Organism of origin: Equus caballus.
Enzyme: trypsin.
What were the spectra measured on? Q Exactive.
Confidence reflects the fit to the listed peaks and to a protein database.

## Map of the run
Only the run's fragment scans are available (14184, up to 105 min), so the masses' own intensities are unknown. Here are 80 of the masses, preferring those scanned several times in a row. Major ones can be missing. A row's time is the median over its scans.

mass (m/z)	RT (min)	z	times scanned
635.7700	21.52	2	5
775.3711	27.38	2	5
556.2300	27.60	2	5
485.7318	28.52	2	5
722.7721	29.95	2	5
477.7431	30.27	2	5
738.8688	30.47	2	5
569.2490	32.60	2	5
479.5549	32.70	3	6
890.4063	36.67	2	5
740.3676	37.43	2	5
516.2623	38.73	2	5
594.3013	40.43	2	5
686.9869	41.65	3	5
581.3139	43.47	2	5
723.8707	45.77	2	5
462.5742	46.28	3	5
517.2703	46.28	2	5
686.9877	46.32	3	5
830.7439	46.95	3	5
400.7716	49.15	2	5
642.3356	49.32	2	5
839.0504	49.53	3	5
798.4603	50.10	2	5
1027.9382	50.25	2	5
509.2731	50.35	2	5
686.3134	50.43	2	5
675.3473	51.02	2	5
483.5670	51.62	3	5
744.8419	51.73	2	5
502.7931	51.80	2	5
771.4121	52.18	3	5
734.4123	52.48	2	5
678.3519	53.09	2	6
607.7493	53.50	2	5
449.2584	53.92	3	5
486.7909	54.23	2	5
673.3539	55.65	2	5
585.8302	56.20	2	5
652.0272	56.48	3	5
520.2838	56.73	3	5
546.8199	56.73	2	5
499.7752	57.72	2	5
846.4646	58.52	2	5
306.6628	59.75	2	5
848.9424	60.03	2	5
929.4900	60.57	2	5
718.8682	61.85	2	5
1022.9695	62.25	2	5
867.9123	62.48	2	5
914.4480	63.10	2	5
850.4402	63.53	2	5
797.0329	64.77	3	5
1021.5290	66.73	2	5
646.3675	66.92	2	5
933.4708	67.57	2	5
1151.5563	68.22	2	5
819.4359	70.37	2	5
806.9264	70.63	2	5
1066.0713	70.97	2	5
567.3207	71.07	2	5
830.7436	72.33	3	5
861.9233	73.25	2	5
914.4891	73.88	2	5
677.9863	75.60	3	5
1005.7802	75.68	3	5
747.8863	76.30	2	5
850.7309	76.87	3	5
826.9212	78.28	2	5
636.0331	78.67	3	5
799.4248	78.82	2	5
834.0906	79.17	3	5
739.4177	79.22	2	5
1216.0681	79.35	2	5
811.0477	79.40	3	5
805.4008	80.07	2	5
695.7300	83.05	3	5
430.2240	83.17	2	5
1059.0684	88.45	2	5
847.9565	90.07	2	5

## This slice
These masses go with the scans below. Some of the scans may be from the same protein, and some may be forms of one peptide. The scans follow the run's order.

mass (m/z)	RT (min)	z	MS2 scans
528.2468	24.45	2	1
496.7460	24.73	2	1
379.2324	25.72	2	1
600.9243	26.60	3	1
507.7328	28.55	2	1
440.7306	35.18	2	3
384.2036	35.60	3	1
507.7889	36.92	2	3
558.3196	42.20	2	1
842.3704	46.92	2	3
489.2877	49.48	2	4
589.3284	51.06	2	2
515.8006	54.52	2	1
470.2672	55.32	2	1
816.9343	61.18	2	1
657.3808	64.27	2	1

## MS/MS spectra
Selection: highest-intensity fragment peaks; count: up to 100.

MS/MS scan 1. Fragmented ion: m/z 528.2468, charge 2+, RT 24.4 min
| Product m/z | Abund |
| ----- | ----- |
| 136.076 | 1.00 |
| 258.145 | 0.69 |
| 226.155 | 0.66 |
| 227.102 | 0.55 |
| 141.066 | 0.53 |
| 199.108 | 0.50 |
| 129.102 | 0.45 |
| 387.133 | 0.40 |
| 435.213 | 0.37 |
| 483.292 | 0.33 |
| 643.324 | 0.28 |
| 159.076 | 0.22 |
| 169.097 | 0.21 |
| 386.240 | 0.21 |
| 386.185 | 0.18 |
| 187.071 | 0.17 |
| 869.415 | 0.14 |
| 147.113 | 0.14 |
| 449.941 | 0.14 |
Ions assigned:
258.145: y3 +PAA
386.240: y4 +K
483.292: y5 +P
643.324: y6 +C[Carbamidomethyl]
869.415: y8 +PE
435.213: y8 2+
187.071: b2 +AD
159.076: a2
386.185: C[Carbamidomethyl]PK internal
387.133: PEC[Carbamidomethyl] internal
Likeliest peptide: ADPEC[Carbamidomethyl]PKPAA, probability 99%
Source protein: Complement C3 (C3, A0A9L0RG95)

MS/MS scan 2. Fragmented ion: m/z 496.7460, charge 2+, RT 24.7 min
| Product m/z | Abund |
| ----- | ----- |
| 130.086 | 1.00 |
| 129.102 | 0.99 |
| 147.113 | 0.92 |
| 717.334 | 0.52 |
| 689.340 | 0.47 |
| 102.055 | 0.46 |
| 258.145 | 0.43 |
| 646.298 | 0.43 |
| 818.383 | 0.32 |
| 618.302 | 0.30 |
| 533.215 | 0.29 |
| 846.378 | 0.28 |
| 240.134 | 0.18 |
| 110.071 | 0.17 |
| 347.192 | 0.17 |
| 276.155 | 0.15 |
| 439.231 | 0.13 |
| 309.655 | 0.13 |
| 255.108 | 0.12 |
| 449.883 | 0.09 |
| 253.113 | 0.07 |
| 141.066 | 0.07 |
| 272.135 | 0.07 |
Ions assigned:
147.113: y1 +K
276.155: y2 +E
347.192: y3 +A
439.231: y7 2+
272.135: b2 +DR
533.215: b4 +C[Carbamidomethyl]T
646.298: b5 +L
717.334: b6 +A
846.378: b7 +E
129.102: y1-H2O
130.086: y1-NH3
258.145: y2-H2O
255.108: b2-NH3
618.302: a5
689.340: a6
818.383: a7
102.055: E immonium
Likeliest peptide: DRC[Carbamidomethyl]TLAEK, probability 99%
Source protein: Cofilin 1 (CFL1, F7DXG8)

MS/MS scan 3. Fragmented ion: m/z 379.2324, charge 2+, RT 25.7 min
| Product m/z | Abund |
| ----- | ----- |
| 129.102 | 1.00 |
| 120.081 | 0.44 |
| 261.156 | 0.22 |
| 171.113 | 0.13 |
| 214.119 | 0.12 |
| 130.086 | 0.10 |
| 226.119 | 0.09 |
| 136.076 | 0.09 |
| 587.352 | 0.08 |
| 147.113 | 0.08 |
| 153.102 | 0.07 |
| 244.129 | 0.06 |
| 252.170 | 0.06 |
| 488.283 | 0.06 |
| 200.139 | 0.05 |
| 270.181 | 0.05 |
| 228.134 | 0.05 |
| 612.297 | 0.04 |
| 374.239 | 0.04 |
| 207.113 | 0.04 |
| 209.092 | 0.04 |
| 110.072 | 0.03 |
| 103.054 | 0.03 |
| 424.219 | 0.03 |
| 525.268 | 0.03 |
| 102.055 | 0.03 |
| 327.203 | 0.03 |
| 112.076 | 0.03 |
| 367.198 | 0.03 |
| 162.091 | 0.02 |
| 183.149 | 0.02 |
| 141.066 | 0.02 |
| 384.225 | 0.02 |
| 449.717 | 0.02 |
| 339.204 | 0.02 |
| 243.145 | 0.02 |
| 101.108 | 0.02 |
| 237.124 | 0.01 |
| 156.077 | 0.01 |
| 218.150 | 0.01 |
Ions assigned:
147.113: y1 +K
261.156: y2 +N
374.239: y3 +L
488.283: y4 +N
587.352: y5 +V
171.113: b2 +LG
270.181: b3 +V
384.225: b4 +N
129.102: y1-H2O
130.086: y1-NH3
243.145: y2-H2O
244.129: y2-NH3
153.102: b2-H2O
252.170: b3-H2O
367.198: b4-NH3
327.203: VNL internal
101.108: K immonium
Likeliest peptide: LGVNLNK, probability 99%
Source protein: Failed axon connections homolog, metaxin like GST domain containing (FAXC, A0A9L0R109)

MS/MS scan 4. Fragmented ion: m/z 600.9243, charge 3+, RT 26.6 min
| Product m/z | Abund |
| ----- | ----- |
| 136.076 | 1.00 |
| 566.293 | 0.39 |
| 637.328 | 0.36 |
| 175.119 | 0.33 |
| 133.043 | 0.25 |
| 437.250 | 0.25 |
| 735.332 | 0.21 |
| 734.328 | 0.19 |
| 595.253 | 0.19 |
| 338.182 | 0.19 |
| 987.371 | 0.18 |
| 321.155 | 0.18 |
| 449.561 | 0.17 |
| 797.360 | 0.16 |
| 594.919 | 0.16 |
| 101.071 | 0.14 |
Ions assigned:
175.119: y1 +R
338.182: y2 +Y
437.250: y3 +V
566.293: y4 +E
637.328: y5 +A
797.360: y6 +C[Carbamidomethyl]
321.155: y2-NH3
987.371: b9-NH3
101.071: a1
594.919: parent-H2O 3+
595.253: parent-NH3 3+
133.043: C(cam) immonium
136.076: Y immonium
Likeliest peptide: QDNDRSSSNC[Carbamidomethyl]AEVYR, probability 90%
Source protein: Fibrinogen C-terminal domain-containing protein (A0A3Q2GS38)

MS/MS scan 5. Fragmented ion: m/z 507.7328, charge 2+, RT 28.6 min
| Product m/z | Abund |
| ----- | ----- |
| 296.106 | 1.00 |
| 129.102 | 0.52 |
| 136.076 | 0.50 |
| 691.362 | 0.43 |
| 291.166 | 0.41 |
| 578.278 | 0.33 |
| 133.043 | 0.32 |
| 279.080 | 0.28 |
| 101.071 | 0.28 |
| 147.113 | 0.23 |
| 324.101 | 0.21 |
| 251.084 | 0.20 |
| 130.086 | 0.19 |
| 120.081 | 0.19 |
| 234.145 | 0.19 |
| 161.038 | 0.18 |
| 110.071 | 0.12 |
Ions assigned:
147.113: y1 +K
234.145: y2 +S
291.166: y3 +G
578.278: y6 +ASE
691.362: y7 +L
324.101: b2 +C[Carbamidomethyl]Y
129.102: y1-H2O
130.086: y1-NH3
133.043: a1
296.106: a2
136.076: Y immonium
Likeliest peptide: C[Carbamidomethyl]YLASEGSK, probability 99%
Source protein: C-type lectin domain family 3 member A (CLEC3A, F7CAX0)

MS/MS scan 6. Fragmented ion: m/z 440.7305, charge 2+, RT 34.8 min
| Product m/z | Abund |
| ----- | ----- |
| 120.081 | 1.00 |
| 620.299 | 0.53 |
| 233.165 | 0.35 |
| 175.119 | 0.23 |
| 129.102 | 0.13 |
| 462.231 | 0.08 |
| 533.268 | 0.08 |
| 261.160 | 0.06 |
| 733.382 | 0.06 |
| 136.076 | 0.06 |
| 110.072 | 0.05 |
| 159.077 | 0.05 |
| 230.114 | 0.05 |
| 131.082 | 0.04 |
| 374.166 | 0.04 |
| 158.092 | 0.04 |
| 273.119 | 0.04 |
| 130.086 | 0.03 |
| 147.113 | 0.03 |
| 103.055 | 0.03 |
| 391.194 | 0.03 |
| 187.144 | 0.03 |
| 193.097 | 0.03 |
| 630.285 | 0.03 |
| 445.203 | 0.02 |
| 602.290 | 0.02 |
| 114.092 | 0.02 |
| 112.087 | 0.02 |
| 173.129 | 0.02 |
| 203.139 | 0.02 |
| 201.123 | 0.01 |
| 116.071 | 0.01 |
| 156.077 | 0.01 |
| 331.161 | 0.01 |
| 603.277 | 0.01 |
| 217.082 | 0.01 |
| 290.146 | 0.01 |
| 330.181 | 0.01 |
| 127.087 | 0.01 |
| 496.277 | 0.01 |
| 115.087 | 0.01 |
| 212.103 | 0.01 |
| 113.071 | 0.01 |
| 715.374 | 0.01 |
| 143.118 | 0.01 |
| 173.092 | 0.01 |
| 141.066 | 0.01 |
Ions assigned:
175.119: y1 +R
290.146: y2 +D
391.194: y3 +T
462.231: y4 +A
533.268: y5 +A
620.299: y6 +S
733.382: y7 +L
261.160: b2 +FL
158.092: y1-NH3
273.119: y2-NH3
374.166: y3-NH3
445.203: y4-NH3
602.290: y6-H2O
603.277: y6-NH3
715.374: y7-H2O
330.181: b3-H2O
233.165: a2
131.082: SA-CO internal
141.066: SA-H2O internal
159.077: SA internal
173.092: AT internal
173.129: LS-CO internal
201.123: LS internal
212.103: SAA-H2O internal
217.082: TD internal
230.114: SAA internal
331.161: SAAT internal
112.087: R-NH3 immonium
120.081: F immonium
Likeliest peptide: FLSAATDR, probability 99%
Source protein: Complement C3 (C3, A0A9L0RG95)

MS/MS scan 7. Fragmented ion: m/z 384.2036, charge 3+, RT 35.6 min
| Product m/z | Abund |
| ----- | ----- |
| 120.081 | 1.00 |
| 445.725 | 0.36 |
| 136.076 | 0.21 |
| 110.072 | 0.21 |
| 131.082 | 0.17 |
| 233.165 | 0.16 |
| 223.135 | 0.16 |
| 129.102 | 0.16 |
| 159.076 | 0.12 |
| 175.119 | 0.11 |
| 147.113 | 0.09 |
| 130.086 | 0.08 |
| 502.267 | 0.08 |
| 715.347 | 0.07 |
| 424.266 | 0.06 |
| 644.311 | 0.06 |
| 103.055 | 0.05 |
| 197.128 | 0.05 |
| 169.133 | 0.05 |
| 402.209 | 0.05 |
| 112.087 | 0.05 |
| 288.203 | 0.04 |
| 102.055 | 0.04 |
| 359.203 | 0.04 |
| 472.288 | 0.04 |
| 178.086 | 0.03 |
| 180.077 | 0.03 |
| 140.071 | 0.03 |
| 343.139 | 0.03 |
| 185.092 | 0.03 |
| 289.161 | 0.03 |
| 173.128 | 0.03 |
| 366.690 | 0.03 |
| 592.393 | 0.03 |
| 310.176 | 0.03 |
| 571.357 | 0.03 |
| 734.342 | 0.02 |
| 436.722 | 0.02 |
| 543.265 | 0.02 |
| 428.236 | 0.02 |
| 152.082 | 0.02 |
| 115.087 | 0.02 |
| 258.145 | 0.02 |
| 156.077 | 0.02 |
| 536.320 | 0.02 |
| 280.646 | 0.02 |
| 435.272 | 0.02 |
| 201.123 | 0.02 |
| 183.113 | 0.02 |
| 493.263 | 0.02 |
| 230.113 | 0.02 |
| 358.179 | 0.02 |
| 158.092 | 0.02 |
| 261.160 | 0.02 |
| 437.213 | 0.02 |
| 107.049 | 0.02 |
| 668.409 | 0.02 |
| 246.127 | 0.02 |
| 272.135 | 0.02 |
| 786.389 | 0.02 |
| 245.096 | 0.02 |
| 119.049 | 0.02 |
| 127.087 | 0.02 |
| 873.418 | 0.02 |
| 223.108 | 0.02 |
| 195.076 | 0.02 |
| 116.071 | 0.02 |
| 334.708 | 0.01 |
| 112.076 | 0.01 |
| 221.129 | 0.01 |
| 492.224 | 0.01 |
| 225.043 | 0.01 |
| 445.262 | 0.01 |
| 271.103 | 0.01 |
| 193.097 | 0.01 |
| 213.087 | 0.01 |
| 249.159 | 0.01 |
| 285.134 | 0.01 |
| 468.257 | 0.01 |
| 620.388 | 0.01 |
Ions assigned:
175.119: y1 +R
289.161: y2 +N
445.262: y3 +R
223.135: y3 2+
280.646: y4 2+ +D
366.690: y6 2+ +AT
402.209: y7 2+ +A
445.725: y8 2+ +S
502.267: y9 2+ +L
261.160: b2 +FL
158.092: y1-NH3
272.135: y2-NH3
428.236: y3-NH3
543.265: y4-NH3
644.311: y5-NH3
715.347: y6-NH3
358.179: y6-NH3 2+
786.389: y7-NH3
873.418: y8-NH3
436.722: y8-H2O 2+
437.213: y8-NH3 2+
493.263: y9-H2O 2+
233.165: a2
131.082: SA-CO internal
159.076: SA internal
173.128: LS-CO internal
183.113: LS-H2O internal
201.123: LS internal
230.113: SAA internal
112.087: R-NH3 immonium
120.081: F immonium
Likeliest peptide: FLSAATDRNR, probability 99%
Source protein: Complement C3 (C3, A0A9L0RG95)

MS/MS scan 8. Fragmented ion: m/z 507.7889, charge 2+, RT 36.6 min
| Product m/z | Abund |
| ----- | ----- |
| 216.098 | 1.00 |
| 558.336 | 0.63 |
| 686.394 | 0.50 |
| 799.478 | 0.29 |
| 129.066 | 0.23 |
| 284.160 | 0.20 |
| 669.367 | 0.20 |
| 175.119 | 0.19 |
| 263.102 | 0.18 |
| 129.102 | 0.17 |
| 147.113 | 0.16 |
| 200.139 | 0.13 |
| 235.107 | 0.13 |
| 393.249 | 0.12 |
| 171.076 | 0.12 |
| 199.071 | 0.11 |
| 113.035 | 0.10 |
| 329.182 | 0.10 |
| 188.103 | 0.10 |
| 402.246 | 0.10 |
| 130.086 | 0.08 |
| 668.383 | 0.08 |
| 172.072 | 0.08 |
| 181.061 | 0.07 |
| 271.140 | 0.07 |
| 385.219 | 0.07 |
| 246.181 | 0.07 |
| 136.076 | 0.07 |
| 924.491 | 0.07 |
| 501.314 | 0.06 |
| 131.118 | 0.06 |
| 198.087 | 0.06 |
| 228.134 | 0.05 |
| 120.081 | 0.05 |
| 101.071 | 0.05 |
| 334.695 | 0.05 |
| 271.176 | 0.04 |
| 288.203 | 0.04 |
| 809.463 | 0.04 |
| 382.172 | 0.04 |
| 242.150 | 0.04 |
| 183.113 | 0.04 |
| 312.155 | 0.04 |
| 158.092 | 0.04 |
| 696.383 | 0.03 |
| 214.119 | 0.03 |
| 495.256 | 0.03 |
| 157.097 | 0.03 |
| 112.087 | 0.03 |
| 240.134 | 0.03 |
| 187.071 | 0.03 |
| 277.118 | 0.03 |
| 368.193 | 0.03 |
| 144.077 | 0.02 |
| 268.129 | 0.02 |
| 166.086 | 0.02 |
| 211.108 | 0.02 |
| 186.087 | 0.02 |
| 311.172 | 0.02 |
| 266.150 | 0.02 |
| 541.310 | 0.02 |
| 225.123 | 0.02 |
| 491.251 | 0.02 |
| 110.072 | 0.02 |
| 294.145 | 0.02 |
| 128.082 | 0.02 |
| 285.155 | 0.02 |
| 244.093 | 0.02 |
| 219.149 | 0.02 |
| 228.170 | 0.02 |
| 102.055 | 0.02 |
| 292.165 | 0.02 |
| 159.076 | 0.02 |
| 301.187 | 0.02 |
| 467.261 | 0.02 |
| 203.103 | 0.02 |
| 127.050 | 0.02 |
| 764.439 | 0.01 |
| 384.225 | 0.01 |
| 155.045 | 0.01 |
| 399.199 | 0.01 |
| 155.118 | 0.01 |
Ions assigned:
175.119: y1 +R
288.203: y2 +L
402.246: y3 +N
501.314: y4 +V
558.336: y5 +G
686.394: y6 +Q
799.478: y7 +I
216.098: b2 +TN
329.182: b3 +I
158.092: y1-NH3
271.176: y2-NH3
385.219: y3-NH3
541.310: y5-NH3
669.367: y6-NH3
198.087: b2-H2O
199.071: b2-NH3
311.172: b3-H2O
312.155: b3-NH3
188.103: a2
301.187: a3
129.102: GV-CO internal
157.097: GV internal
186.087: QG internal
200.139: NI-CO internal
214.119: VN internal
228.134: NI internal
242.150: IQ internal
271.140: GVN internal
285.155: QGV internal
384.225: GVNL internal
399.199: QGVN internal
101.071: Q immonium
112.087: R-NH3 immonium
Likeliest peptide: TNIQGVNLR, probability 99%
Source protein: C4a anaphylatoxin (LOC100059239, A0A9L0R7H5)

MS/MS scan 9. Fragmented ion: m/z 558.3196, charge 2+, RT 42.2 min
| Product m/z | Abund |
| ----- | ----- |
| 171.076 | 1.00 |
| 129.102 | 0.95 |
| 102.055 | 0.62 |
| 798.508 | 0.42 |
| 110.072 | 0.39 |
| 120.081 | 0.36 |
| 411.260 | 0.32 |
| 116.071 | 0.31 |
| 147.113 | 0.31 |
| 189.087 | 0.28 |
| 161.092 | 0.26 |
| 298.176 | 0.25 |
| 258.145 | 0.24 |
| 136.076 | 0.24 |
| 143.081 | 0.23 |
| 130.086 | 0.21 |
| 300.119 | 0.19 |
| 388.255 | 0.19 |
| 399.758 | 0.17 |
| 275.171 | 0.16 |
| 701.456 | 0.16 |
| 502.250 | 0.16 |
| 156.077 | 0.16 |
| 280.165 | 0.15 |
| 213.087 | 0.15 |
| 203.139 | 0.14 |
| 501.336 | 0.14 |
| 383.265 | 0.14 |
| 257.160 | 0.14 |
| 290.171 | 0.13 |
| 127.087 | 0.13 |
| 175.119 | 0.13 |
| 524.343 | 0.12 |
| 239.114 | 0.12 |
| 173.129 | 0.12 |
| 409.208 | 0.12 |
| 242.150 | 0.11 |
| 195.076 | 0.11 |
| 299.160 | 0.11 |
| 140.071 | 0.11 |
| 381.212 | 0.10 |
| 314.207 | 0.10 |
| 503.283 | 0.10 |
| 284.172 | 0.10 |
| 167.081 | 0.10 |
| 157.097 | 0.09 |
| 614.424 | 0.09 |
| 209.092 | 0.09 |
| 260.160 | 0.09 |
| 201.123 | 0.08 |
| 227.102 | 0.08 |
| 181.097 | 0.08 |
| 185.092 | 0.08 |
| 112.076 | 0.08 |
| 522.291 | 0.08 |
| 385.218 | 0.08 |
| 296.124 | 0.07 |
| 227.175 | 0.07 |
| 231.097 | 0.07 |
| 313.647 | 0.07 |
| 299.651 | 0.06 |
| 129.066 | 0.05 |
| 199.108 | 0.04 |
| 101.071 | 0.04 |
Ions assigned:
147.113: y1 +K
275.171: y2 +Q
388.255: y3 +I
501.336: y4 +L
614.424: y5 +L
701.456: y6 +S
798.508: y7 +P
399.758: y7 2+
189.087: b2 +ST
129.102: y1-H2O
130.086: y1-NH3
257.160: y2-H2O
258.145: y2-NH3
171.076: b2-H2O
300.119: b3-H2O
161.092: a2
280.165: PSL-H2O internal
298.176: PSL internal
314.207: SLL internal
411.260: PSLL internal
524.343: PSLLI internal
101.071: Q immonium
102.055: E immonium
Likeliest peptide: STEPSLLIQK, probability 99%
Source protein: Apolipoprotein B (APOB, A0A3Q2HRX3)

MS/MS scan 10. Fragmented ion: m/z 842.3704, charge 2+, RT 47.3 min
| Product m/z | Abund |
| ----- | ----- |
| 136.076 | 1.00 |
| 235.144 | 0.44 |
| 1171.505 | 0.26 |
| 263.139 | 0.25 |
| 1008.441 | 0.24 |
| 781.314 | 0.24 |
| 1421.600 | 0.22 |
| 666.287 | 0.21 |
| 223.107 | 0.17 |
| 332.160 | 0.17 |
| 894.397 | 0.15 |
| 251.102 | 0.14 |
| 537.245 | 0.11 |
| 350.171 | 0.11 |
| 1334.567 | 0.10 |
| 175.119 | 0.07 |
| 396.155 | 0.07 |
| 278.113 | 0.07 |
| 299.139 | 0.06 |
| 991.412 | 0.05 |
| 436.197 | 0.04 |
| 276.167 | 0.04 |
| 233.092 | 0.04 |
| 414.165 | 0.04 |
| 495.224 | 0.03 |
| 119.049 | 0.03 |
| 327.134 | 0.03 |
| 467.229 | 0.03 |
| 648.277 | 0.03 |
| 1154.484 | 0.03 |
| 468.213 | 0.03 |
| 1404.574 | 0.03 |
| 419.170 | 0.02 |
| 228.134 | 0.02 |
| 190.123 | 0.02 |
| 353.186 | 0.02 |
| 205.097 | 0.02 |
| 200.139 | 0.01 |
Ions assigned:
175.119: y1 +R
276.167: y2 +T
436.197: y3 +C[Carbamidomethyl]
537.245: y4 +T
666.287: y5 +E
781.314: y6 +D
894.397: y7 +L
1008.441: y8 +N
1171.505: y9 +Y
1334.567: y10 +Y
1421.600: y11 +S
263.139: b2 +VY
350.171: b3 +S
419.170: y3-NH3
648.277: y5-H2O
991.412: y8-NH3
1154.484: y9-NH3
1404.574: y11-NH3
332.160: b3-H2O
495.224: b4-H2O
235.144: a2
200.139: NL-CO internal
223.107: YS-CO internal
228.134: NL internal
233.092: YS-H2O internal
251.102: YS internal
278.113: YN internal
299.139: YY-CO internal
327.134: YY internal
396.155: YSY-H2O internal
414.165: YSY internal
136.076: Y immonium
Likeliest peptide: VYSYYNLDETC[Carbamidomethyl]TR, probability 99%
Source protein: Complement C3 (C3, A0A9L0RG95)

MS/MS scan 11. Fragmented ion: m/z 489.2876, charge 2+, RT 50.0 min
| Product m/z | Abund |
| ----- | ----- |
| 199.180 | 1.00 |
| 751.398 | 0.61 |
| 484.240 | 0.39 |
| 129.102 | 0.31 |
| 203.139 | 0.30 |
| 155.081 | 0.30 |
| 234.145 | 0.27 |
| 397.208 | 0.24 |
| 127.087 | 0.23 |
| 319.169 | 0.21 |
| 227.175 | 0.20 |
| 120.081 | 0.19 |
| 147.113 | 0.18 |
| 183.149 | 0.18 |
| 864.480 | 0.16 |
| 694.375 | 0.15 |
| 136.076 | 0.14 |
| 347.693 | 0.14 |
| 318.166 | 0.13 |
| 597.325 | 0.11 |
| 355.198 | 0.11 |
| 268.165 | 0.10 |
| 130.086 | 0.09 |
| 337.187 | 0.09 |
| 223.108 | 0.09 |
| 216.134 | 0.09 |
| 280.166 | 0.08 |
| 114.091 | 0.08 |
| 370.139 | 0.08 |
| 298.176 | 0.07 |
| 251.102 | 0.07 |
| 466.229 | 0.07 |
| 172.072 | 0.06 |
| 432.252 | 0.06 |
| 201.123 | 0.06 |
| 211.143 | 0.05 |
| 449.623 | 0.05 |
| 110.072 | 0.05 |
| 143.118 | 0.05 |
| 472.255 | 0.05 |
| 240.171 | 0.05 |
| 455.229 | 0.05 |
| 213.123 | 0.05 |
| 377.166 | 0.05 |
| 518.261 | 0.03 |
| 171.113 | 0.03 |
Ions assigned:
147.113: y1 +K
234.145: y2 +S
397.208: y3 +Y
484.240: y4 +S
597.325: y5 +L
694.375: y6 +P
347.693: y6 2+
751.398: y7 +G
864.480: y8 +L
227.175: b2 +IL
129.102: y1-H2O
130.086: y1-NH3
216.134: y2-H2O
466.229: y4-H2O
199.180: a2
127.087: GP-CO internal
143.118: LG-CO internal
155.081: GP internal
171.113: LG internal
183.149: PL-CO internal
201.123: LS internal
211.143: PL internal
223.108: SY-CO internal
251.102: SY internal
268.165: LGP internal
280.166: PLS-H2O internal
298.176: PLS internal
355.198: GPLS internal
136.076: Y immonium
Likeliest peptide: ILGPLSYSK, probability 99%
Source protein: Lumican (LUM, A0A9L0T021)

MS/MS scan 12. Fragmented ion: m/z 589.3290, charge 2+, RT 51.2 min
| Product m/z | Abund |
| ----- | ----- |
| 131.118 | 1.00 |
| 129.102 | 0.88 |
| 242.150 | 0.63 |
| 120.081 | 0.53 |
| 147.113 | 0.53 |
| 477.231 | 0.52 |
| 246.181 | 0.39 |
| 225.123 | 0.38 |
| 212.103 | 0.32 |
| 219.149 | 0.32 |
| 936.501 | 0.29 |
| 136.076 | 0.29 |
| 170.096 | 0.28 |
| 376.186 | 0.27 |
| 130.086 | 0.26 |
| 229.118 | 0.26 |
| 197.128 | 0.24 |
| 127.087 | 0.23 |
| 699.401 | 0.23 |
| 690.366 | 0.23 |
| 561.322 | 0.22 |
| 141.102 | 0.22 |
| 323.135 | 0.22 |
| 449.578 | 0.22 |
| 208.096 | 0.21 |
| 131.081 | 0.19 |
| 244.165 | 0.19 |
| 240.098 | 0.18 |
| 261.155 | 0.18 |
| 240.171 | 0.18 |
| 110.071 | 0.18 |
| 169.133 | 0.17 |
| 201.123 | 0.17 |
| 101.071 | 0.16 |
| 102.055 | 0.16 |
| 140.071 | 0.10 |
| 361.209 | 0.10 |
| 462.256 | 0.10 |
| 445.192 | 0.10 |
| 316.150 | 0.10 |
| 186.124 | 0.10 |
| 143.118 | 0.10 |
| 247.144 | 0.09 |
Ions assigned:
147.113: y1 +K
246.181: y2 +V
361.209: y3 +D
462.256: y4 +T
561.322: y5 +V
690.366: y6 +E
936.501: y8 +FV
242.150: b2 +LQ
129.102: y1-H2O
130.086: y1-NH3
225.123: b2-NH3
316.150: VTD internal
376.186: FVE internal
445.192: EVTD internal
101.071: Q immonium
102.055: E immonium
120.081: F immonium
Likeliest peptide: LQFVEVTDVK, probability 99%
Source protein: Fibronectin (FN1, Q28377)

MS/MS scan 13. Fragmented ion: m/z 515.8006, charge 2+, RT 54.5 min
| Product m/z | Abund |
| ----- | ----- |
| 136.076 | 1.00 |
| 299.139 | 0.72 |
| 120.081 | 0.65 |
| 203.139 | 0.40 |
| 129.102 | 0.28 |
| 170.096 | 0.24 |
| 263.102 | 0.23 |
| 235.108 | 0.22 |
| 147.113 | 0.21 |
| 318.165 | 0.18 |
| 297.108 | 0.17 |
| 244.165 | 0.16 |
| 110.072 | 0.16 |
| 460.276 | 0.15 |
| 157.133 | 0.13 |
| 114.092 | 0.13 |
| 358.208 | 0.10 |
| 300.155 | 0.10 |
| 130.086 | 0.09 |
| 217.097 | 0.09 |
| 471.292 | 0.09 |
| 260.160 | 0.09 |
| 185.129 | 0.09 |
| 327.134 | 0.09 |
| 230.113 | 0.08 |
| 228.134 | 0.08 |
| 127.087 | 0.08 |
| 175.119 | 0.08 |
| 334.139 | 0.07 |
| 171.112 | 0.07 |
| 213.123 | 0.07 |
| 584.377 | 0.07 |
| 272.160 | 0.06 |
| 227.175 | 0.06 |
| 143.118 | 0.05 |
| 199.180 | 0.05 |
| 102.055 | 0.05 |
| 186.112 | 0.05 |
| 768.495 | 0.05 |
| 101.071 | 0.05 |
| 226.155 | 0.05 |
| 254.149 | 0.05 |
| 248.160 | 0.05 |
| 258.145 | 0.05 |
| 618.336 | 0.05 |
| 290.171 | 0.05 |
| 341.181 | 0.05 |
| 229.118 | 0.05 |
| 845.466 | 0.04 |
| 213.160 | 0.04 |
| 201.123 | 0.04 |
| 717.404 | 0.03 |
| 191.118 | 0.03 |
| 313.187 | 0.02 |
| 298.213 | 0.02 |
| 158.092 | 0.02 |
Ions assigned:
147.113: y1 +K
244.165: y2 +P
358.208: y3 +N
471.292: y4 +I
584.377: y5 +L
768.495: y7 +AL
263.102: b2 +FD
334.139: b3 +A
129.102: y1-H2O
130.086: y1-NH3
226.155: y2-H2O
341.181: y3-NH3
235.108: a2
298.213: ALL internal
300.155: DAL internal
120.081: F immonium
Likeliest peptide: FDALLINPK, probability 99%
Source protein: Guanine deaminase (GDA, A0A9L0RZV4)

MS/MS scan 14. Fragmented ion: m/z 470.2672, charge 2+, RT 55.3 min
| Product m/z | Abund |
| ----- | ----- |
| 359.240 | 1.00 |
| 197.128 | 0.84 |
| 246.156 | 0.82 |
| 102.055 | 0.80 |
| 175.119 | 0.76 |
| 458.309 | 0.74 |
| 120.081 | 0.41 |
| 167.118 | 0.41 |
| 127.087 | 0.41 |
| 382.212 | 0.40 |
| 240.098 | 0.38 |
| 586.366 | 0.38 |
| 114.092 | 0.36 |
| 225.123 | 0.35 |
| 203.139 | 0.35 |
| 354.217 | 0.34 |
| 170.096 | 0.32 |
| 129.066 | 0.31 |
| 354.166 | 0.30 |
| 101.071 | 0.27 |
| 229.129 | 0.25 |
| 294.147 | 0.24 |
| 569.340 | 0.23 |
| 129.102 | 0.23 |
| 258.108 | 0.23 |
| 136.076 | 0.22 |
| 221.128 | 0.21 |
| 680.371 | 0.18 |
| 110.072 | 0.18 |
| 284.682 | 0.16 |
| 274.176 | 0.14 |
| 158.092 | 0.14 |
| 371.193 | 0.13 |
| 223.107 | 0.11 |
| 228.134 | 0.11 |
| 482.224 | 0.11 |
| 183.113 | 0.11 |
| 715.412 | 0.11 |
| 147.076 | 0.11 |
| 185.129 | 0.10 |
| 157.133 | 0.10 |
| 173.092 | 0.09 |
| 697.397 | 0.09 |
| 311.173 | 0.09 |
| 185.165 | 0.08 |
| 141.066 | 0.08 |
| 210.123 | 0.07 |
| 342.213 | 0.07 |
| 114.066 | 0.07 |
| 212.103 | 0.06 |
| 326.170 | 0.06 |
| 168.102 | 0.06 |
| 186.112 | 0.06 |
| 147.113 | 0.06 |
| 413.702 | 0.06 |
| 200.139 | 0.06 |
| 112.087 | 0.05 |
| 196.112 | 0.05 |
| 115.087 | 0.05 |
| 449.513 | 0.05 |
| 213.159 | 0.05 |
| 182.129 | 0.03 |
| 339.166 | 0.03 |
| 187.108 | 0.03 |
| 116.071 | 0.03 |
Ions assigned:
175.119: y1 +R
246.156: y2 +A
359.240: y3 +I
458.309: y4 +V
586.366: y5 +Q
715.412: y6 +E
225.123: b2 +[Gln->pyro-Glu]-QL
354.166: b3 +E
482.224: b4 +Q
158.092: y1-NH3
229.129: y2-NH3
342.213: y3-NH3
569.340: y5-NH3
697.397: y6-H2O
197.128: a2
326.170: a3
157.133: IA-CO internal
185.129: IA internal
185.165: VI-CO internal
200.139: QV-CO internal
213.159: VI internal
228.134: QV internal
240.098: EQ-H2O internal
258.108: EQ internal
371.193: LEQ internal
101.071: Q immonium
102.055: E immonium
112.087: R-NH3 immonium
Likeliest peptide: [Gln->pyro-Glu]-QLEQVIAR, probability 99%
Source protein: Fibrinogen alpha chain (FGA, A0A3Q2HTG2)

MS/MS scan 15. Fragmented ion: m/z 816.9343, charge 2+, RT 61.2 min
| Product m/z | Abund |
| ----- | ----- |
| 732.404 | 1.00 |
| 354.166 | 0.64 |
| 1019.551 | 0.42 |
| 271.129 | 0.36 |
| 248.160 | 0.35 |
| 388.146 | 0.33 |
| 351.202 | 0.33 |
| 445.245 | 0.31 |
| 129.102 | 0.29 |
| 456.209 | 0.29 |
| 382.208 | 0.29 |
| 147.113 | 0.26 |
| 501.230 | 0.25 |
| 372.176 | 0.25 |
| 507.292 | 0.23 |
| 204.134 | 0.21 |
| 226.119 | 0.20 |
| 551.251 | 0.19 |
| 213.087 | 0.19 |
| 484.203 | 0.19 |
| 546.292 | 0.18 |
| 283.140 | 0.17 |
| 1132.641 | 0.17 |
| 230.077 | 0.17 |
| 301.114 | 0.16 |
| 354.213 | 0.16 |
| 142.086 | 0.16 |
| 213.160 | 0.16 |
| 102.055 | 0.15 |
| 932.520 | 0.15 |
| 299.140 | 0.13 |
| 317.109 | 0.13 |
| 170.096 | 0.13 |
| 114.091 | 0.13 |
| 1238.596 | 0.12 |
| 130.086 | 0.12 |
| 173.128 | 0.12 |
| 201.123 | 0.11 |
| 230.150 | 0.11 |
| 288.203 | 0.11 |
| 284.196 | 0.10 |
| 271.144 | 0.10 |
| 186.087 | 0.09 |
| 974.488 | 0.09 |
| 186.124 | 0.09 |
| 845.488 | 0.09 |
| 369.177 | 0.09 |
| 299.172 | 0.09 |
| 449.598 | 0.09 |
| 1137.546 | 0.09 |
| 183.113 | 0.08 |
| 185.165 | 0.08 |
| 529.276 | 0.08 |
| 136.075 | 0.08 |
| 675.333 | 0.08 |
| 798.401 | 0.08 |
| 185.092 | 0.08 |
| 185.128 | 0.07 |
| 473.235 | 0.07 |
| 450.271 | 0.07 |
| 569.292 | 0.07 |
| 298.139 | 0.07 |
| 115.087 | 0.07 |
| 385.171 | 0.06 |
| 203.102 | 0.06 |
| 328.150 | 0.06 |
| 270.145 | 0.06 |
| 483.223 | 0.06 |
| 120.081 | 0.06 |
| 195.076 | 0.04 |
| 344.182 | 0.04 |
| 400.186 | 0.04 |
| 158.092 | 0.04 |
Ions assigned:
147.113: y1 +K
204.134: y2 +G
351.202: y3 +F
450.271: y4 +V
507.292: y5 +G
732.404: y7 +PQ
845.488: y8 +L
932.520: y9 +S
1019.551: y10 +S
1132.641: y11 +L
201.123: b2 +LS
501.230: b5 +DNA
129.102: y1-H2O
130.086: y1-NH3
186.124: y2-H2O
183.113: b2-H2O
298.139: b3-H2O
483.223: b5-H2O
484.203: b5-NH3
173.128: a2
473.235: a5
283.140: PQG internal
299.172: NAL internal
301.114: DNA internal
317.109: SDN internal
382.208: PQGV internal
388.146: SDNA internal
529.276: PQGVF internal
120.081: F immonium
Likeliest peptide: LSDNALSSLPQGVFGK, probability 99%
Source protein: Carboxypeptidase N subunit 2 (CPN2, A0A9L0SFU2)

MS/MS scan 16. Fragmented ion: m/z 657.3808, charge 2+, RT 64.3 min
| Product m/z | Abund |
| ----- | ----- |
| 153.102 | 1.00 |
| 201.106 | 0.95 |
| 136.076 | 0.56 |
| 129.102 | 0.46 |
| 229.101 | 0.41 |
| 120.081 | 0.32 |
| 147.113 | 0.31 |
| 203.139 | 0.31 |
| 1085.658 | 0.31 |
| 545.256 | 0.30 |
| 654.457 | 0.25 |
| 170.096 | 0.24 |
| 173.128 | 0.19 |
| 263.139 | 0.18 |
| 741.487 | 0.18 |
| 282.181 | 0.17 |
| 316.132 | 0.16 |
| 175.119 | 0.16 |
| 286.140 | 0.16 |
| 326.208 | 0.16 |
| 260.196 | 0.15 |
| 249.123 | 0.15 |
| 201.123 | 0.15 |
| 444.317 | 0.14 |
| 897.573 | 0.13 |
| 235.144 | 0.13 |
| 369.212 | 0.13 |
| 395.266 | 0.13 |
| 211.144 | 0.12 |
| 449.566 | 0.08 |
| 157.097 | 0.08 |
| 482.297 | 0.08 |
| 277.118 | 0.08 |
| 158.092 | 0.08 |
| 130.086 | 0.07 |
Ions assigned:
147.113: y1 +K
260.196: y2 +I
444.317: y4 +AL
654.457: y6 +PL
741.487: y7 +S
897.573: y9 +GV
1085.658: y11 +ST
229.101: b2 +PM
316.132: b3 +S
129.102: y1-H2O
130.086: y1-NH3
201.106: a2
282.181: PLA internal
369.212: SPLA internal
395.266: PLAL internal
Likeliest peptide: PMSTGVSPLALIK, probability 99%
Source protein: Apolipoprotein B (APOB, A0A3Q2HRX3)

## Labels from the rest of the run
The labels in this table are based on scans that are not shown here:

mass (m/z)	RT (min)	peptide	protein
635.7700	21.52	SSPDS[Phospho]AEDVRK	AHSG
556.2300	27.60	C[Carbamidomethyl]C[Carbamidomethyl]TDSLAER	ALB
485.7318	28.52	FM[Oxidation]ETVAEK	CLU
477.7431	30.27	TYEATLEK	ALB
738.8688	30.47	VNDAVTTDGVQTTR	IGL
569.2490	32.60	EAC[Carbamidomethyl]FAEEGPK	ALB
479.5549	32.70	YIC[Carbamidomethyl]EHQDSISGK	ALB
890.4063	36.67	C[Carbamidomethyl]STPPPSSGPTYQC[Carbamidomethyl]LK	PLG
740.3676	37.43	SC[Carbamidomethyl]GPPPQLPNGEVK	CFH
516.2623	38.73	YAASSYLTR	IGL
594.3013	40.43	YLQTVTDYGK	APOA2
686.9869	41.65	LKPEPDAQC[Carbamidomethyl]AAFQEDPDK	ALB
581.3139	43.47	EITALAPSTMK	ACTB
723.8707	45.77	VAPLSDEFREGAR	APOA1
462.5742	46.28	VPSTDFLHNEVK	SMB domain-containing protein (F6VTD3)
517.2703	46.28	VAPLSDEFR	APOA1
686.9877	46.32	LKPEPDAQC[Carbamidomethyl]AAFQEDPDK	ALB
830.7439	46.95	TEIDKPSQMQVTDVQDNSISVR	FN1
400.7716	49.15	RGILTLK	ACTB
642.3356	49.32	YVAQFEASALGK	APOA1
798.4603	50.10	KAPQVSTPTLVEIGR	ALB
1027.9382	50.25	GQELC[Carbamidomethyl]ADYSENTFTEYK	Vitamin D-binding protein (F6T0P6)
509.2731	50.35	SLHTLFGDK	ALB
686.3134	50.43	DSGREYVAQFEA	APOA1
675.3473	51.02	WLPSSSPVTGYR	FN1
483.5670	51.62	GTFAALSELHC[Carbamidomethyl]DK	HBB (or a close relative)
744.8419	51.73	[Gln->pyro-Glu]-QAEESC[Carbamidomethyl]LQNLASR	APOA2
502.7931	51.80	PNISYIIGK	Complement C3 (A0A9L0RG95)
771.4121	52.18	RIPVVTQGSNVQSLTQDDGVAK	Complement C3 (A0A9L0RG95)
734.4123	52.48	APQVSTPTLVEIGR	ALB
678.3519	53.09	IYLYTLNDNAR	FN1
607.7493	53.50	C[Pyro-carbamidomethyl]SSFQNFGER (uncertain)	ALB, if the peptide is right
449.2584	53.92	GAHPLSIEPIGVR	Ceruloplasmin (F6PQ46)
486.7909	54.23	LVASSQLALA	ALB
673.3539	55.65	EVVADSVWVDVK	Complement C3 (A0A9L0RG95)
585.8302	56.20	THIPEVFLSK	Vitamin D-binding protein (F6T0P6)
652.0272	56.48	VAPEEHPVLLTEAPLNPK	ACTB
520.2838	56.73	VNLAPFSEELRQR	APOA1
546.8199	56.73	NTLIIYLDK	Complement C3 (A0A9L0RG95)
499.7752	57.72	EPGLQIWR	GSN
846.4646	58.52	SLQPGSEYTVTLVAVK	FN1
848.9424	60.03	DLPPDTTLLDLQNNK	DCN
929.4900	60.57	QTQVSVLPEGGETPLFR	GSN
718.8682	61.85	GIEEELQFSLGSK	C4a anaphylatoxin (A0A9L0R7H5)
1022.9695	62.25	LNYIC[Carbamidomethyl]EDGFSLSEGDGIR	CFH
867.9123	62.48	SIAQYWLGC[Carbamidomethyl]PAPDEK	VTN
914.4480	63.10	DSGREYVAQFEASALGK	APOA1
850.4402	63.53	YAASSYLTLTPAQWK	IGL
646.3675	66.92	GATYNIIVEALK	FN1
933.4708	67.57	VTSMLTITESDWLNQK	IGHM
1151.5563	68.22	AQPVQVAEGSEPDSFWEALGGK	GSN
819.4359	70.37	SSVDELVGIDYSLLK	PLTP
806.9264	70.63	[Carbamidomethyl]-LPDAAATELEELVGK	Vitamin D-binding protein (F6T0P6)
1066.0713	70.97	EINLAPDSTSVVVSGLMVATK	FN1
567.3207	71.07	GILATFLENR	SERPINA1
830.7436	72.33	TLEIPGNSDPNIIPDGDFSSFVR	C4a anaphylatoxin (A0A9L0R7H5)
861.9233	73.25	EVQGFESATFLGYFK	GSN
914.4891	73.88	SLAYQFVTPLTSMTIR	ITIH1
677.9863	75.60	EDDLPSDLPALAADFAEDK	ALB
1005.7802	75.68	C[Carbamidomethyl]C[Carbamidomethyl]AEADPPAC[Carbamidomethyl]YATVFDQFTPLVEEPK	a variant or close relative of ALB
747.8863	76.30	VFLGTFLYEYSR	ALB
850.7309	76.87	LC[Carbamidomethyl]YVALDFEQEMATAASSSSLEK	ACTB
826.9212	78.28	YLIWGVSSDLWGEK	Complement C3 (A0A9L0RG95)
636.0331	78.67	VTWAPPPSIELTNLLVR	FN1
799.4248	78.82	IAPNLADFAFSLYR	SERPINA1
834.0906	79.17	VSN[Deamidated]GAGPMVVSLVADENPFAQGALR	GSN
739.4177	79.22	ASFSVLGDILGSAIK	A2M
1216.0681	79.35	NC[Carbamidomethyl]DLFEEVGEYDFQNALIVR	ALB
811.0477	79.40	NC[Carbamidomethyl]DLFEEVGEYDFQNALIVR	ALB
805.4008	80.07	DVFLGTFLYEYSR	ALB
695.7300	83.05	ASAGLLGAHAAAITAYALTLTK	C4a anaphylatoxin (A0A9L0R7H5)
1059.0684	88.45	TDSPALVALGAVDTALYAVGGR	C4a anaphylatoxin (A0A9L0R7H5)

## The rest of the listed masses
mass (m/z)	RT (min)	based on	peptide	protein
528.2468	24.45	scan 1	ADPEC[Carbamidomethyl]PKPAA	Complement C3 (A0A9L0RG95)
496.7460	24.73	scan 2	DRC[Carbamidomethyl]TLAEK	CFL1
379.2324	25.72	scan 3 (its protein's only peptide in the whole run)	LGVNLNK	FAXC (rests on one peptide)
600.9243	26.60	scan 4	QDNDRSSSNC[Carbamidomethyl]AEVYR	Fibrinogen C-terminal domain-containing protein (A0A3Q2GS38)
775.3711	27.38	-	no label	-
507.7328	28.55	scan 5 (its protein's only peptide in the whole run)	C[Carbamidomethyl]YLASEGSK	CLEC3A (rests on one peptide)
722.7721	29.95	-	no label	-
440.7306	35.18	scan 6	FLSAATDR	Complement C3 (A0A9L0RG95)
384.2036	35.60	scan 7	FLSAATDRNR	Complement C3 (A0A9L0RG95)
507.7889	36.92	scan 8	TNIQGVNLR	C4a anaphylatoxin (A0A9L0R7H5)
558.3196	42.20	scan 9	STEPSLLIQK	APOB
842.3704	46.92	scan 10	VYSYYNLDETC[Carbamidomethyl]TR	Complement C3 (A0A9L0RG95)
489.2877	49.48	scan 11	ILGPLSYSK	LUM
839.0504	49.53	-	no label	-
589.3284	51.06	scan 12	LQFVEVTDVK	FN1
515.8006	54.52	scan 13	FDALLINPK	GDA
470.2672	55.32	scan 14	[Gln->pyro-Glu]-QLEQVIAR	FGA
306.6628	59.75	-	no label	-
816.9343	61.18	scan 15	LSDNALSSLPQGVFGK	CPN2
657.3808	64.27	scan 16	PMSTGVSPLALIK	APOB
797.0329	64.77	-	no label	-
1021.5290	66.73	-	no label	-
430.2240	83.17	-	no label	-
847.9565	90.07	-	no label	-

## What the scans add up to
- Scans 1, 6, 7 and 10: 4 peptides of Complement C3 (C3, A0A9L0RG95). These scans cover residues 730-739, 1283-1292 and 1552-1564 of its 1736 residues.
- Scans 9 and 16: 2 peptides of Apolipoprotein B (APOB, A0A3Q2HRX3). These scans cover residues 212-224 and 511-520 of its 4562 residues.